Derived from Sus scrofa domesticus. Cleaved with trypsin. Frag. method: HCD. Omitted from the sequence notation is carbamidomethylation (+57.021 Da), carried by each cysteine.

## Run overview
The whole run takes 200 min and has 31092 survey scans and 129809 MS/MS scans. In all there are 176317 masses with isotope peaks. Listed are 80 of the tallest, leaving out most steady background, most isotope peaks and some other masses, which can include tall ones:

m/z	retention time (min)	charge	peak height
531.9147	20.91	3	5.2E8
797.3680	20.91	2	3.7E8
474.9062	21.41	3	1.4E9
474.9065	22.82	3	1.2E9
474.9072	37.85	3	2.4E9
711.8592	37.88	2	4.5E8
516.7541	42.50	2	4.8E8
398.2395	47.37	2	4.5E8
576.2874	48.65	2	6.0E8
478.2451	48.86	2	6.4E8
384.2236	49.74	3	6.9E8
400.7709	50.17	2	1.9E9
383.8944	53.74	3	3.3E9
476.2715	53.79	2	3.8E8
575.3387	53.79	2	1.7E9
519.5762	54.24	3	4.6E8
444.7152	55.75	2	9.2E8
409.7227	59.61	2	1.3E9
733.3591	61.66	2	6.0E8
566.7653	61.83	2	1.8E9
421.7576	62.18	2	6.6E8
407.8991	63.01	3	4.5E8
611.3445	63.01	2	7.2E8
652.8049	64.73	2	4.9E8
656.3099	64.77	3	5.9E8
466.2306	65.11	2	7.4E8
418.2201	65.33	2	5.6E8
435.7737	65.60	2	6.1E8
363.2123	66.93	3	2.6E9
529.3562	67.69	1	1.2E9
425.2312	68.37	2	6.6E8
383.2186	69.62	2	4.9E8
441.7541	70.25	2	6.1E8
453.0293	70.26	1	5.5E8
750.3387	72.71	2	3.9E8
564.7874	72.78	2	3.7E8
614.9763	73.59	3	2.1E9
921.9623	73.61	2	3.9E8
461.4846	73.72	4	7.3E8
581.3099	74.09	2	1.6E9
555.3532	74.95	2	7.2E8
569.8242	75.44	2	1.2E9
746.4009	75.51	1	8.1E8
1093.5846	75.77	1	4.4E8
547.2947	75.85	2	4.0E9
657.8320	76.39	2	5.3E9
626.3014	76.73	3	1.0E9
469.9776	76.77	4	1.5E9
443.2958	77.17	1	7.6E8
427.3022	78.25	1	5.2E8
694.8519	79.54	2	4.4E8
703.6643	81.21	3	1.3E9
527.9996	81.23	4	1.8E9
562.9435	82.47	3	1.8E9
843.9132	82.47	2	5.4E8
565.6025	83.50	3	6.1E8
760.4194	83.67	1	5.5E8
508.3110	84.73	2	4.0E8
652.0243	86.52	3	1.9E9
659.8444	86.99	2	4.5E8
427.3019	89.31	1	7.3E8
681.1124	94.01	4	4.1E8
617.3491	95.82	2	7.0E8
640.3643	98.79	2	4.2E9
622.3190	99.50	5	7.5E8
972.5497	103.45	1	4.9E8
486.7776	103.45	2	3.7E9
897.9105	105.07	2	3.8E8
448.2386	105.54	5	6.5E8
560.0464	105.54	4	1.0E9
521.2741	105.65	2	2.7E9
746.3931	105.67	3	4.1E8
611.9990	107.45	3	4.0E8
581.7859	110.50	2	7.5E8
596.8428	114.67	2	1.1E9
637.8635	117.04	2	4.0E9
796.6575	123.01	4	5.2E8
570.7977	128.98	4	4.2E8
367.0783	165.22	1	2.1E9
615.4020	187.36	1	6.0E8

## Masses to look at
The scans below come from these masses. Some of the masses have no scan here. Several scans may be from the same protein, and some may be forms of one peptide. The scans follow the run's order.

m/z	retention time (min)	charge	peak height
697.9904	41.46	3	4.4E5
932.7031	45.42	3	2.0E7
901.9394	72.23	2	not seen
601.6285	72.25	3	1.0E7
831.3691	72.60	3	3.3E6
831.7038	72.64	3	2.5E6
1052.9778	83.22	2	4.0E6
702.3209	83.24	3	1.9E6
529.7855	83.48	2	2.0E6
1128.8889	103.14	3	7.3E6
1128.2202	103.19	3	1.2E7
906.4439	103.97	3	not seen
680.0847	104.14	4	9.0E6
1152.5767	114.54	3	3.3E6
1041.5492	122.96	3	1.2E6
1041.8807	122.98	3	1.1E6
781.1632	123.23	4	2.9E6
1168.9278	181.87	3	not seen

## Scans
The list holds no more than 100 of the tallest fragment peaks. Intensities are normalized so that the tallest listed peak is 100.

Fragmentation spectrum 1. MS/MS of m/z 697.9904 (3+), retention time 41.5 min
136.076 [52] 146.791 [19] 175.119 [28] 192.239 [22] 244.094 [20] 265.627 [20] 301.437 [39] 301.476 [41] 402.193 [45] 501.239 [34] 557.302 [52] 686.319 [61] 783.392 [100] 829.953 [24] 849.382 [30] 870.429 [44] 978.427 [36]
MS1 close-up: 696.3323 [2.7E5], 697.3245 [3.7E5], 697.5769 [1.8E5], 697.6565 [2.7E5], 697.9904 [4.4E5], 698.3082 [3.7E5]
Fragment ions:
* 175.119 = y1 +R
* 557.302 = y5
* 783.392 = y7 +PE
* 870.429 = y8 +S
* 501.239 = b5
* 686.319 = b7 +GQ
* 849.382 = b8 +Y
* 978.427 = b9 +E
* 244.094 = int(EN)
* 136.076 = imm Y
Peptide: RAASDGQYENQSPEPTSPR selected as M+2 (probable)
Protein: Tensin-1 (A0A8D1R8C1)

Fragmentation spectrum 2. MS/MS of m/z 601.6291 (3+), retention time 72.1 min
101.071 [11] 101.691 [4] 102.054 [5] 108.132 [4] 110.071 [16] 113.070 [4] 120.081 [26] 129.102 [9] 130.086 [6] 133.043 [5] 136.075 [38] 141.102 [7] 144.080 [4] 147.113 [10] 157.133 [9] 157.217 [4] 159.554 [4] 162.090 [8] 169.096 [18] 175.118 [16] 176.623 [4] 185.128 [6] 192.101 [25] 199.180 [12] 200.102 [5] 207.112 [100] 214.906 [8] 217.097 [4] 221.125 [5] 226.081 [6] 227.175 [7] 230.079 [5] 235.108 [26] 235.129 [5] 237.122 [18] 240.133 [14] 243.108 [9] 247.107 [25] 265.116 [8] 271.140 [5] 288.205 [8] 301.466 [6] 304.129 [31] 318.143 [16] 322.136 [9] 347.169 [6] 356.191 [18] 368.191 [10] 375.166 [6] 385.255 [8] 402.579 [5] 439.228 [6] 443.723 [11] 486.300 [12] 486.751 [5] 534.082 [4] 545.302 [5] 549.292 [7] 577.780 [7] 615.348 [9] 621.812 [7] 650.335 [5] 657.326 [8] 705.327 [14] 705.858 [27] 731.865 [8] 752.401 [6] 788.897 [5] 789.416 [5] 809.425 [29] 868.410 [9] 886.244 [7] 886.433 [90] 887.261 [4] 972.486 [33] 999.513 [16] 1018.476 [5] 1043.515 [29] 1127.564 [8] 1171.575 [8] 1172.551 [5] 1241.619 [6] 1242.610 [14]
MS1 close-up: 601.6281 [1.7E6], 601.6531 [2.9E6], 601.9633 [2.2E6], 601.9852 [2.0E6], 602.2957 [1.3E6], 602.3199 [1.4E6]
Fragment ions:
* 175.118 = y1 +R
* 288.205 = y2 +L
* 385.255 = y3 +P
* 486.300 = y4 +T
* 615.348 = y5 +E
* 752.401 = y6 +H
* 809.425 = y7 +G
* 972.486 = y8 +Y
* 486.751 = y8++
* 1043.515 = y9 +A
* 1171.575 = y10 +Q
* 1242.610 = y11 +A
* 621.812 = y11++
* 657.326 = y12++ +A
* 705.858 = y13++ +P
* 235.108 = b2 +SF
* 322.136 = b3 +S
* 368.191 = y6-NH3++
* 577.780 = y10-NH3++
* 217.097 = b2-H2O
* 304.129 = b3-H2O
* 375.166 = b4-H2O
* 207.112 = a2
* 141.102 = int(AP-CO)
* 169.096 = int(AP)
* 200.102 = int(AQ)
* 240.133 = int(APA)
* 271.140 = int(AAQ)
* 439.228 = int(PAAQA)
* 101.071 = imm Q
* 102.054 = imm E
* 110.071 = imm H
* 120.081 = imm F
* 136.075 = imm Y
Peptide: SFSAPAAQAYGHETPLR (secure)
Protein: Tensin-1 (A0A8D1R8C1)

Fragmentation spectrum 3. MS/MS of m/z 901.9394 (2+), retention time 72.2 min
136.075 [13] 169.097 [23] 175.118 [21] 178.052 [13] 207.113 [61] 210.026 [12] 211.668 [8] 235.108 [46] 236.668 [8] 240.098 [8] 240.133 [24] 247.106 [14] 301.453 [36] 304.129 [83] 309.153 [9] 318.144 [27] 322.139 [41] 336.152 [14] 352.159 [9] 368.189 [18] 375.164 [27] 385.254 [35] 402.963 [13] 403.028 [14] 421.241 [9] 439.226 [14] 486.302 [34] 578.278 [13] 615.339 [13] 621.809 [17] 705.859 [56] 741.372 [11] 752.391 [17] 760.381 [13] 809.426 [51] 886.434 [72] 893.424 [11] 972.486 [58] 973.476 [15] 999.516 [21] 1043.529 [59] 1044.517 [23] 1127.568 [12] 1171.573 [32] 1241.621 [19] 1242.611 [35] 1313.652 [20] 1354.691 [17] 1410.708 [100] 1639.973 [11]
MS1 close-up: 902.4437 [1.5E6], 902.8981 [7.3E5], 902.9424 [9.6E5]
Same neutral mass as scan 2, in a different charge state and at about the same time. The peaks in common include that scan's y6, y7, y8, y9, y10, y11, y11++ and y13++.
Fragment ions:
* 175.118 = y1 +R
* 385.254 = y3 +PL
* 486.302 = y4 +T
* 615.339 = y5 +E
* 752.391 = y6 +H
* 809.426 = y7 +G
* 972.486 = y8 +Y
* 1043.529 = y9 +A
* 1171.573 = y10 +Q
* 1242.611 = y11 +A
* 621.809 = y11++
* 1313.652 = y12 +A
* 1410.708 = y13 +P
* 705.859 = y13++
* 741.372 = y14++ +A
* 235.108 = b2 +SF
* 322.139 = b3 +S
* 304.129 = b3-H2O
* 375.164 = b4-H2O
* 207.113 = a2
* 893.424 = p-NH3++
* 169.097 = int(AP)
* 240.133 = int(APA)
* 368.189 = int(PAAQ)
* 439.226 = int(PAAQA)
* 136.075 = imm Y
Peptide: SFSAPAAQAYGHETPLR (probable)
Protein: Tensin-1 (A0A8D1R8C1)

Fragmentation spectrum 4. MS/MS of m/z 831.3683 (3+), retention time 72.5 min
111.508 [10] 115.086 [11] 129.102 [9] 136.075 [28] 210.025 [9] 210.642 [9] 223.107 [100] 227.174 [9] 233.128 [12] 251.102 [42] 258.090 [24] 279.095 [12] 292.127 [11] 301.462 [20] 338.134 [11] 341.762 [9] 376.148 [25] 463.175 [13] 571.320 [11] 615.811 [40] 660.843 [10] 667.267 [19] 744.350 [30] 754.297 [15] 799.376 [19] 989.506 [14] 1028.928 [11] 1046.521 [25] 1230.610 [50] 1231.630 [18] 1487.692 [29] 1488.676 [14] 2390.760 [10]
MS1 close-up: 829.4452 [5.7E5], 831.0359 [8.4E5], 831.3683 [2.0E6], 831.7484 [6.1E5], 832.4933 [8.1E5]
Fragment ions:
* 989.506 = y8
* 1046.521 = y9 +G
* 1230.610 = y11 +PS
* 615.811 = y11++
* 1487.692 = y13 +PC
* 744.350 = y13++
* 251.102 = b2 +SY
* 338.134 = b3 +S
* 129.102 = y1-H2O
* 799.376 = y14-H2O++
* 223.107 = a2
* 258.090 = int(PC)
* 279.095 = int(YD)
* 292.127 = int(YQ)
* 376.148 = int(PYD)
* 463.175 = int(SPYD)
* 667.267 = int(PYDYQ)
* 136.075 = imm Y
Peptide: SYSPYDYQPCPSGPNQSYRPK selected as M+1 (probable); SYSPYDYQ(deam)PCPSGPNQSYRPK (outside chance)
Protein: Tensin-1 (A0A8D1R8C1)

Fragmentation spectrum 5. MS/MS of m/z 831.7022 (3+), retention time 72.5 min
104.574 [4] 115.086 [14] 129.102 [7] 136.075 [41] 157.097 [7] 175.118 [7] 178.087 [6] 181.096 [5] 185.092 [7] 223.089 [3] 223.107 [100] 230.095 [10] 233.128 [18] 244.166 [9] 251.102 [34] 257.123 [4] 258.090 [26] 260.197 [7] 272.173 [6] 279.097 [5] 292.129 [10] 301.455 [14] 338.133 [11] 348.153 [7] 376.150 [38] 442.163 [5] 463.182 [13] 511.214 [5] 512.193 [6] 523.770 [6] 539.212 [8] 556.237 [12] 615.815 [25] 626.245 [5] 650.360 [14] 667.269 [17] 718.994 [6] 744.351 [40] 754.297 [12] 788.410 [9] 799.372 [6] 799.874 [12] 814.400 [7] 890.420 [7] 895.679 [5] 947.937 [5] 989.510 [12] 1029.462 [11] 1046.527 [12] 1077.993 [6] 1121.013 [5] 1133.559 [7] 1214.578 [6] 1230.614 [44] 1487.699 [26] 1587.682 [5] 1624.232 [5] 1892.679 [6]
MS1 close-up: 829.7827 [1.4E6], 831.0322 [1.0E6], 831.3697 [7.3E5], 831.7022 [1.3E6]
Fragment ions:
* 244.166 = y2 +PK
* 650.360 = y5 +SYR
* 989.510 = y8 +PNQ
* 1046.527 = y9 +G
* 523.770 = y9++
* 1133.559 = y10 +S
* 1230.614 = y11 +P
* 615.815 = y11++
* 1487.699 = y13 +PC
* 744.351 = y13++
* 890.420 = y15++ +YQ(deam)
* 947.937 = y16++ +D
* 1029.462 = y17++ +Y
* 1077.993 = y18++ +P
* 251.102 = b2 +SY
* 338.133 = b3 +S
* 129.102 = y1-H2O
* 799.874 = y14-H2O++
* 223.107 = a2
* 157.097 = int(SP-CO)
* 185.092 = int(SP)
* 230.095 = int(PC-CO)
* 258.090 = int(PC)
* 279.097 = int(YD)
* 348.153 = int(YSP)
* 376.150 = int(PYD)
* 463.182 = int(SPYD)
* 511.214 = int(YSPY)
* 539.212 = int(PYDY)
* 136.075 = imm Y
Peptide: SYSPYDYQ(deam)PCPSGPNQSYRPK selected as M+1 (favoured); SYSPYDYQPCPSGPNQSYRPK selected as M+2 (outside chance)
Protein: Tensin-1 (A0A8D1R8C1)

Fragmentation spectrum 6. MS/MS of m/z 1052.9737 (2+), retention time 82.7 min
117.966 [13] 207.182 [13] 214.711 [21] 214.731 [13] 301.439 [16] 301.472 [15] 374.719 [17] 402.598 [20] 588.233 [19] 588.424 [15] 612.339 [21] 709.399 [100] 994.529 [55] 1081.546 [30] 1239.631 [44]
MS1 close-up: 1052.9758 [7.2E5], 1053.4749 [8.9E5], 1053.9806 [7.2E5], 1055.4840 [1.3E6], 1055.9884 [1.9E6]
Fragment ions:
* 612.339 = y6
* 709.399 = y7 +P
* 994.529 = y10 +PTS
* 1081.546 = y11 +S
* 1239.631 = y13 +GT
* 588.233 = b5-H2O
Peptide: EAFEEMEGTSPTSPPPSGVR (probable)
Protein: Tensin-1 (A0A8D1R8C1)

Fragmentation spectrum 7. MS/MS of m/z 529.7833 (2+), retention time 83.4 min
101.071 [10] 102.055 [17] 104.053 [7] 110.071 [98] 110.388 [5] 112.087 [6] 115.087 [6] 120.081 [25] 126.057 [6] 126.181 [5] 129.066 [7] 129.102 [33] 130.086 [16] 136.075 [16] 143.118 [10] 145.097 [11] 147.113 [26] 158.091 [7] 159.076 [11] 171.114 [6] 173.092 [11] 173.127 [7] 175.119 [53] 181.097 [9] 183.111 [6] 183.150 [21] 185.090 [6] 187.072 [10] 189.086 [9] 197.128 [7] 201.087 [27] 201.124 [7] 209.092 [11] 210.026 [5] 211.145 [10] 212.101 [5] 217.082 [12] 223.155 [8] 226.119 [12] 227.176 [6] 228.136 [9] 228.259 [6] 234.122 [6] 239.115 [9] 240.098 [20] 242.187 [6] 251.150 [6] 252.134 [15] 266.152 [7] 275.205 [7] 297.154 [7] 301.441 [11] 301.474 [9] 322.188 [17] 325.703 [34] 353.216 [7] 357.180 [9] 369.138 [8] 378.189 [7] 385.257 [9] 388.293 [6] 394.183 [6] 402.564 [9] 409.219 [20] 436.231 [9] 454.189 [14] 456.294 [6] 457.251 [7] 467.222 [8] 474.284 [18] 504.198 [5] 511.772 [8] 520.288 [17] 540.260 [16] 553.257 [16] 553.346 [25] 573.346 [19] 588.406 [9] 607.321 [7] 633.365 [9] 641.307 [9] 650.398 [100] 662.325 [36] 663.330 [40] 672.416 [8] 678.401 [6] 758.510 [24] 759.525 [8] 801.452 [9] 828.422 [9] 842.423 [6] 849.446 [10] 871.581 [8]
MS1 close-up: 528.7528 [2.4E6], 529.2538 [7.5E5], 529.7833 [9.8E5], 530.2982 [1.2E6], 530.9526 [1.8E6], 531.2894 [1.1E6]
Fragment ions:
* 175.119 = y1 +R
* 385.257 = y3 +PL
* 456.294 = y4 +A
* 553.346 = y5 +P
* 650.398 = y6 +P
* 325.703 = y6++
* 209.092 = b2 +(pyro)-QP
* 158.091 = y1-NH3
* 181.097 = a2
* 252.134 = a3
* 266.152 = int(PPA)
* 101.071 = imm Q
* 102.055 = imm E
* 112.087 = imm R-NH3
Peptide: (pyro)-QPAEPPAPLR (secure)
Protein: Tensin-1 (A0A8D1R8C1)

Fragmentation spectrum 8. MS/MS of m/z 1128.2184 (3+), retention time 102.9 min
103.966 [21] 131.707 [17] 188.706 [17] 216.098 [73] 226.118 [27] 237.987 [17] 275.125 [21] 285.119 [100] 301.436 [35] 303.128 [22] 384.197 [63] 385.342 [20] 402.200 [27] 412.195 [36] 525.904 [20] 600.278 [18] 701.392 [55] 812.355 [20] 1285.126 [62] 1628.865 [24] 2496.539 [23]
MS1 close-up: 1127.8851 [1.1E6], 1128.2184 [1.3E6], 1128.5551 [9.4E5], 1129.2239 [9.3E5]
Fragment ions:
* 701.392 = y6
* 1285.126 = y25++
* 216.098 = b2 +SQ
* 303.128 = b3 +S
* 402.200 = b4 +V
* 285.119 = b3-H2O
* 226.118 = int(QP)
* 412.195 = int(PGAW)
Peptide: SQSVPGAWPGASPLSSQPLSGSSYQSHPLTQSR selected as M+1 (uncertain)
Protein: Tensin-1 (A0A8D1R8C1), if the peptide is right

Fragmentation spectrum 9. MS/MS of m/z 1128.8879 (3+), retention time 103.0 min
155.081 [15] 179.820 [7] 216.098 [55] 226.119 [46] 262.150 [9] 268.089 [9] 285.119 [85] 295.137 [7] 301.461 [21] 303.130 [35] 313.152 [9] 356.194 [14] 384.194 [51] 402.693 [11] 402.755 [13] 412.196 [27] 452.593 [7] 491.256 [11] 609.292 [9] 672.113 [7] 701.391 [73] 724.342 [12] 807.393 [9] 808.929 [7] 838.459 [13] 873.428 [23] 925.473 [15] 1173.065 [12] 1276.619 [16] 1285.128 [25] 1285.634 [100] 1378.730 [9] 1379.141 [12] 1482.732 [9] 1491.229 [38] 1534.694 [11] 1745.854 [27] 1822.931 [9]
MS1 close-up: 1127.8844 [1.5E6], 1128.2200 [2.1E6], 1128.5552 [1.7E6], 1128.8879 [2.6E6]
Fragment ions:
* 262.150 = y2 +SR
* 491.256 = y4 +TQ
* 701.391 = y6 +PL
* 838.459 = y7 +H
* 925.473 = y8 +S
* 609.292 = y10++ +YQ(deam)
* 1745.854 = y16
* 873.428 = y16++
* 1173.065 = y22++
* 1285.634 = y25++ +PGA
* 1491.229 = y29++
* 216.098 = b2 +SQ
* 303.130 = b3 +S
* 1276.619 = y25-H2O++
* 1482.732 = y29-NH3++
* 285.119 = b3-H2O
* 384.194 = b4-H2O
* 155.081 = int(PG)
* 226.119 = int(QP)
* 313.152 = int(SQP)
* 412.196 = int(PGAW)
Peptide: SQSVPGAWPGASPLSSQPLSGSSYQ(deam)SHPLTQSR selected as M+2 (favoured); SQSVPGAWPGASPLSSQ(deam)PLSGSSYQSHPLTQSR selected as M+2 (outside chance)
Protein: Tensin-1 (A0A8D1R8C1)

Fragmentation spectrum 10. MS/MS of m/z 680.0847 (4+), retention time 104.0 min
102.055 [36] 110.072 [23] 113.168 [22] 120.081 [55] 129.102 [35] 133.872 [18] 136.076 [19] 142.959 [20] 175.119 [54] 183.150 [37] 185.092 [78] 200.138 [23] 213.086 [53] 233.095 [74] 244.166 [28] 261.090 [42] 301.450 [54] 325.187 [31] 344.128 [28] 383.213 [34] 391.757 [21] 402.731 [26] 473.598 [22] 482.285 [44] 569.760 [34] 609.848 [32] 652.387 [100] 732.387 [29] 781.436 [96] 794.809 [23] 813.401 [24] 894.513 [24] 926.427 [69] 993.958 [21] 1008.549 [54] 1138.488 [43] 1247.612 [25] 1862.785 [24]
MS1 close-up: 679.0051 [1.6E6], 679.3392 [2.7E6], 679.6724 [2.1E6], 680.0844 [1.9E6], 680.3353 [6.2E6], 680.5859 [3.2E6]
Fragment ions:
* 175.119 = y1 +R
* 383.213 = y3 +AH
* 482.285 = y4 +V
* 652.387 = y6 +GL
* 781.436 = y7 +E
* 894.513 = y8 +L
* 1008.549 = y9 +N
* 609.848 = y11++ +PL
* 261.090 = b2 +EM
* 344.128 = b3-H2O
* 102.055 = a1
* 233.095 = a2
* 185.092 = int(PS)
* 213.086 = int(PD)
* 325.187 = int(PLN)
* 110.072 = imm H
Peptide: EMTPDPSRTPEEEPLNLEGLVAHR (probable)
Protein: Tensin-1 (A0A8D1R8C1)

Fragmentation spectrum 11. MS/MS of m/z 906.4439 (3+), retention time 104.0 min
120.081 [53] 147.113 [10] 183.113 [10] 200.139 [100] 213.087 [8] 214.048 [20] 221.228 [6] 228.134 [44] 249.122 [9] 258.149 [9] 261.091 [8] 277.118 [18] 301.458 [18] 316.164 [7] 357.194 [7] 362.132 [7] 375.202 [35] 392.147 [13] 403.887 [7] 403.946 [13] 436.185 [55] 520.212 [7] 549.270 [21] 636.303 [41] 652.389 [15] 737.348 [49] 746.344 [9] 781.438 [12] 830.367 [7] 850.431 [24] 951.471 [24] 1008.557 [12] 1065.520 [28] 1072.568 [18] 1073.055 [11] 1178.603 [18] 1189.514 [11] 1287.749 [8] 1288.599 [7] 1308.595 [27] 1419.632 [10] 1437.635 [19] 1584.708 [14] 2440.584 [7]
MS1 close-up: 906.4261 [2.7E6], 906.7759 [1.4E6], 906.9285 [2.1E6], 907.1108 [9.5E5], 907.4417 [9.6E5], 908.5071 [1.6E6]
The same neutral mass as scan 10, at another charge and at about the same time. Shared peaks include scan 10's b2, y6, y7 and y9.
Fragment ions:
* 652.389 = y6
* 781.438 = y7 +E
* 1008.557 = y9 +NL
* 1072.568 = y19++
* 1178.603 = y21++ +PD
* 261.091 = b2 +EM
* 362.132 = b3 +T
Peptide: EMTPDPSRTPEEEPLNLEGLVAHR (probable)
Protein: Tensin-1 (A0A8D1R8C1)
Likely also present: NLFEDQNTLTSICEK [z=2] - y1 147.113, b2 228.134, b3 375.202, y3 436.185, y4 549.270, y5 636.303, y6 737.348, y7 850.431, y9 1065.520

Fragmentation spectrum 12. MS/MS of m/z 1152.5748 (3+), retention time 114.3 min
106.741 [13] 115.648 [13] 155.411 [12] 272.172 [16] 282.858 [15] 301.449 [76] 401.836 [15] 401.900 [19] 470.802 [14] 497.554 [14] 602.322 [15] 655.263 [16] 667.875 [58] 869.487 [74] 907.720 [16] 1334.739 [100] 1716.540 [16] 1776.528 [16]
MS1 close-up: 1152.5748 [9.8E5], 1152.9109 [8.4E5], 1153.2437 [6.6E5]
Fragment ions:
* 272.172 = y2 +PR
* 602.322 = y5 +TTQ
* 869.487 = y8 +PGL
* 1334.739 = y13
* 667.875 = y13++
Peptide: SPASSSSSAFLPTTQSSSGPQQPPASLPGLTTQPR selected as M+1 (uncertain)
Protein: Tensin-1 (A0A8D1R8C1), if the peptide is right

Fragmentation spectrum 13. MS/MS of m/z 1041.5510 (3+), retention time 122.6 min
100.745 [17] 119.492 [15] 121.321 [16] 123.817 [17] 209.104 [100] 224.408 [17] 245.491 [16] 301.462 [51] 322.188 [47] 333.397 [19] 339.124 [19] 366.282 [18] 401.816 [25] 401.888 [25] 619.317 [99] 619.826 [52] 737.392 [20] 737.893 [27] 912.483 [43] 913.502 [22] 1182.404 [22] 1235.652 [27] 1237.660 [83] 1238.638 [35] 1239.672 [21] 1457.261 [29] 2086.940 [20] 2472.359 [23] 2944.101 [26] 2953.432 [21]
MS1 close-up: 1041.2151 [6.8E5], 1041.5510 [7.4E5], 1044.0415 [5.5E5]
Fragment ions:
* 912.483 = y8
* 1237.660 = y11 +PPM
* 619.317 = y11++
* 1235.652 = y23++
* 209.104 = b2 +AH
* 322.188 = b3 +L
* 737.392 = b14++
* 1238.638 = b24++
* 737.893 = b14++ isotope
Peptide: AHLESLGLSRPSPQPLAEPPMPGLPEFPR selected as M+2 (probable)
Protein: Tensin-1 (A0A8D1R8C1)

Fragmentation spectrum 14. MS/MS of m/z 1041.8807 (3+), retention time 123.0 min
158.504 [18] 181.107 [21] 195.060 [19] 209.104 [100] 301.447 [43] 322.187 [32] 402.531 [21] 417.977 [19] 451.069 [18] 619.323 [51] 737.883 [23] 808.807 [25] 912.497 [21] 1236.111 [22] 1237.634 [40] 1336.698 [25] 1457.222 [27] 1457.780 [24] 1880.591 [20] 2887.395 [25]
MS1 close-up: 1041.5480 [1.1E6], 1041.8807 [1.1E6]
Fragment ions:
* 912.497 = y8
* 1237.634 = y11 +PPM
* 619.323 = y11++
* 209.104 = b2 +AH
* 322.187 = b3 +L
* 737.883 = b14++
* 181.107 = a2
Peptide: AHLESLGLSRPSPQ(deam)PLAEPPMPGLPEFPR selected as M+2 (outside chance); AHLESLGLSRPSPQPLAEPPMPGLPEFPR selected as M+3 (outside chance)
Protein: Tensin-1 (A0A8D1R8C1), if the peptide is right

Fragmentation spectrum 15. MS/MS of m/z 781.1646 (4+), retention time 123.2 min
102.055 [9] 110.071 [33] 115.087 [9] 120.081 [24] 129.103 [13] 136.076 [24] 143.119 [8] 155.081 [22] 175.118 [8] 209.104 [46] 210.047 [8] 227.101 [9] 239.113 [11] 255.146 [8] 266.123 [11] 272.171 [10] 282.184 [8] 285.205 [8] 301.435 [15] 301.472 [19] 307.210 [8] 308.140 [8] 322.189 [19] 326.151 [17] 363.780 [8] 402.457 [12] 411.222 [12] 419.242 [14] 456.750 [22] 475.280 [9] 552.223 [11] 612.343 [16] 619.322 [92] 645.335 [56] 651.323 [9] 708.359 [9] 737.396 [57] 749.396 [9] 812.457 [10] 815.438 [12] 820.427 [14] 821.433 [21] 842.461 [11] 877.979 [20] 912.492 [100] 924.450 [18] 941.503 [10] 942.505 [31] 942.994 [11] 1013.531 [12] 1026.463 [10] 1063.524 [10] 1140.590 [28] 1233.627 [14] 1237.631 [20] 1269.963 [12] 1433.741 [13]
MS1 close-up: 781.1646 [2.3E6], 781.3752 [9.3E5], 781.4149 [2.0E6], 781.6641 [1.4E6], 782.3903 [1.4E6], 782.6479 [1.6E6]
Fragment ions:
* 175.118 = y1 +R
* 272.171 = y2 +P
* 419.242 = y3 +F
* 645.335 = y5 +PE
* 815.438 = y7 +GL
* 912.492 = y8 +P
* 456.750 = y8++
* 1140.590 = y10 +PM
* 1237.631 = y11 +P
* 619.322 = y11++
* 209.104 = b2 +AH
* 322.189 = b3 +L
* 708.359 = b7
* 411.222 = b8++ +L
* 737.396 = b14++
* 842.461 = b16++ +PL
* 877.979 = b17++ +A
* 942.505 = b18++ +E
* 255.146 = y2-NH3
* 155.081 = int(PG)
* 227.101 = int(EP)
* 326.151 = int(PPM)
* 102.055 = imm E
* 110.071 = imm H
* 120.081 = imm F
Peptide: AHLESLGLSRPSPQPLAEPPMPGLPEFPR selected as M+1 (secure)
Protein: Tensin-1 (A0A8D1R8C1)

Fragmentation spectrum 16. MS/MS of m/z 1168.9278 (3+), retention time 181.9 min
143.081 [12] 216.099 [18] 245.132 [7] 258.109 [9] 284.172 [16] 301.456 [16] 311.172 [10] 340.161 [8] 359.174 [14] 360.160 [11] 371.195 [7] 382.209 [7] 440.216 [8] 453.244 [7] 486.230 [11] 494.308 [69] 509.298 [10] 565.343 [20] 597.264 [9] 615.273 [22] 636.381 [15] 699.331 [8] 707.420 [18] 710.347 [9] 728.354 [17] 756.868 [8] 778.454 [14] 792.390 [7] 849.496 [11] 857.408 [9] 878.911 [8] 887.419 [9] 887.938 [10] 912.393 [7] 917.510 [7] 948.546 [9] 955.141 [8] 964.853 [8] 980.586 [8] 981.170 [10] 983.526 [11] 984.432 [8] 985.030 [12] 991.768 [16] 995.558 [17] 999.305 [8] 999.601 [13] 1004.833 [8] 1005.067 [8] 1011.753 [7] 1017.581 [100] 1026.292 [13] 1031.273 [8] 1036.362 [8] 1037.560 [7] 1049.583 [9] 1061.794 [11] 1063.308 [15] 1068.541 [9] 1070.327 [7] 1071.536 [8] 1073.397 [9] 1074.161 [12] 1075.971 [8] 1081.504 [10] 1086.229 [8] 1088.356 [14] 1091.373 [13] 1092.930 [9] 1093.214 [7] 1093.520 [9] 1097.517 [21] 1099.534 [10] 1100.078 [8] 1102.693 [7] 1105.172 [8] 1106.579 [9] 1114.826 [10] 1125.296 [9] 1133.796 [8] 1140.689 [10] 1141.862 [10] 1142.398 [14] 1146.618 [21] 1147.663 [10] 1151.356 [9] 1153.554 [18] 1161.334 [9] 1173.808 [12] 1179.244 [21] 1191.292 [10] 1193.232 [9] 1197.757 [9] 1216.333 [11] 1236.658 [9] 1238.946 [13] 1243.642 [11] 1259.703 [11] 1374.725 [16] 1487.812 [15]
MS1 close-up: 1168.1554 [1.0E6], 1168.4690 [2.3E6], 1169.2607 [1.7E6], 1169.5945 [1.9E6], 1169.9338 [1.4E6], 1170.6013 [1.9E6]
Fragment ions:
* 284.172 = y2 +HK
* 494.308 = y4 +PL
* 565.343 = y5 +A
* 636.381 = y6 +A
* 707.420 = y7 +A
* 778.454 = y8 +A
* 849.496 = y9 +A
* 1017.581 = y11 +PA
* 509.298 = y11++
* 1146.618 = y12 +E
* 1259.703 = y13 +L
* 1374.725 = y14 +D
* 1487.812 = y15 +L
* 143.081 = b2 +AA
* 486.230 = b5 +SQQ
* 615.273 = b6 +E
* 728.354 = b7 +I
* 857.408 = b8 +E
* 340.161 = b4-H2O
* 597.264 = b6-H2O
* 710.347 = b7-H2O
* 311.172 = int(PAAA)
* 359.174 = int(LNM)
* 360.160 = int(MLD)
* 371.195 = int(QEI)
* 382.209 = int(PAAAA)
* 453.244 = int(PAAAAA)
Peptide: AASQQEIEQSIETLNMLMLDLEPAAAAAAPLHK (secure)
Protein: Tensin-1 (A0A8D1R8C1)

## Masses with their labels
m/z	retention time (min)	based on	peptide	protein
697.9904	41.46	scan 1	RAASDGQYENQSPEPTSPR selected as M+2	Tensin-1 (A0A8D1R8C1)
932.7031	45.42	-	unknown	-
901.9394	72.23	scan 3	SFSAPAAQAYGHETPLR	Tensin-1 (A0A8D1R8C1)
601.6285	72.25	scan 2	SFSAPAAQAYGHETPLR	Tensin-1 (A0A8D1R8C1)
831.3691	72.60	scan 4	SYSPYDYQPCPSGPNQSYRPK selected as M+1	Tensin-1 (A0A8D1R8C1)
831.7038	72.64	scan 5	SYSPYDYQ(deam)PCPSGPNQSYRPK selected as M+1 (uncertain)	Tensin-1 (A0A8D1R8C1)
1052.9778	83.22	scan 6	EAFEEMEGTSPTSPPPSGVR	Tensin-1 (A0A8D1R8C1)
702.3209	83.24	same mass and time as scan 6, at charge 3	EAFEEMEGTSPTSPPPSGVR	Tensin-1 (A0A8D1R8C1)
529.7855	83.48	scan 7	(pyro)-QPAEPPAPLR	Tensin-1 (A0A8D1R8C1)
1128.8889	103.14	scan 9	SQSVPGAWPGASPLSSQPLSGSSYQ(deam)SHPLTQSR selected as M+2 (uncertain)	Tensin-1 (A0A8D1R8C1)
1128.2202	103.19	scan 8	SQSVPGAWPGASPLSSQPLSGSSYQSHPLTQSR selected as M+1 (uncertain)	Tensin-1 (A0A8D1R8C1), if the peptide is right
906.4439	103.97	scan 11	EMTPDPSRTPEEEPLNLEGLVAHR	Tensin-1 (A0A8D1R8C1)
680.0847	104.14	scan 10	EMTPDPSRTPEEEPLNLEGLVAHR	Tensin-1 (A0A8D1R8C1)
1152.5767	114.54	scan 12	SPASSSSSAFLPTTQSSSGPQQPPASLPGLTTQPR selected as M+1 (uncertain)	Tensin-1 (A0A8D1R8C1), if the peptide is right
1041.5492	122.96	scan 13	AHLESLGLSRPSPQPLAEPPMPGLPEFPR selected as M+2	Tensin-1 (A0A8D1R8C1)
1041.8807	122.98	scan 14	AHLESLGLSRPSPQ(deam)PLAEPPMPGLPEFPR selected as M+2 (only a guess)	Tensin-1 (A0A8D1R8C1), if the peptide is right
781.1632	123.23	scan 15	AHLESLGLSRPSPQPLAEPPMPGLPEFPR selected as M+1	Tensin-1 (A0A8D1R8C1)
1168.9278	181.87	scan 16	AASQQEIEQSIETLNMLMLDLEPAAAAAAPLHK	Tensin-1 (A0A8D1R8C1)

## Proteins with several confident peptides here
- Scans 1, 2, 3, 4, 5, 6, 7, 9, 10, 11, 13, 15 and 16: 9 peptides of Tensin-1 (A0A8D1R8C1). These scans cover residues 720-814, 843-863, 903-926, 936-945, 947-965, 1002-1021 and 1076-1092 of its 1765 residues. Scans 8, 12 and 14 may belong here too.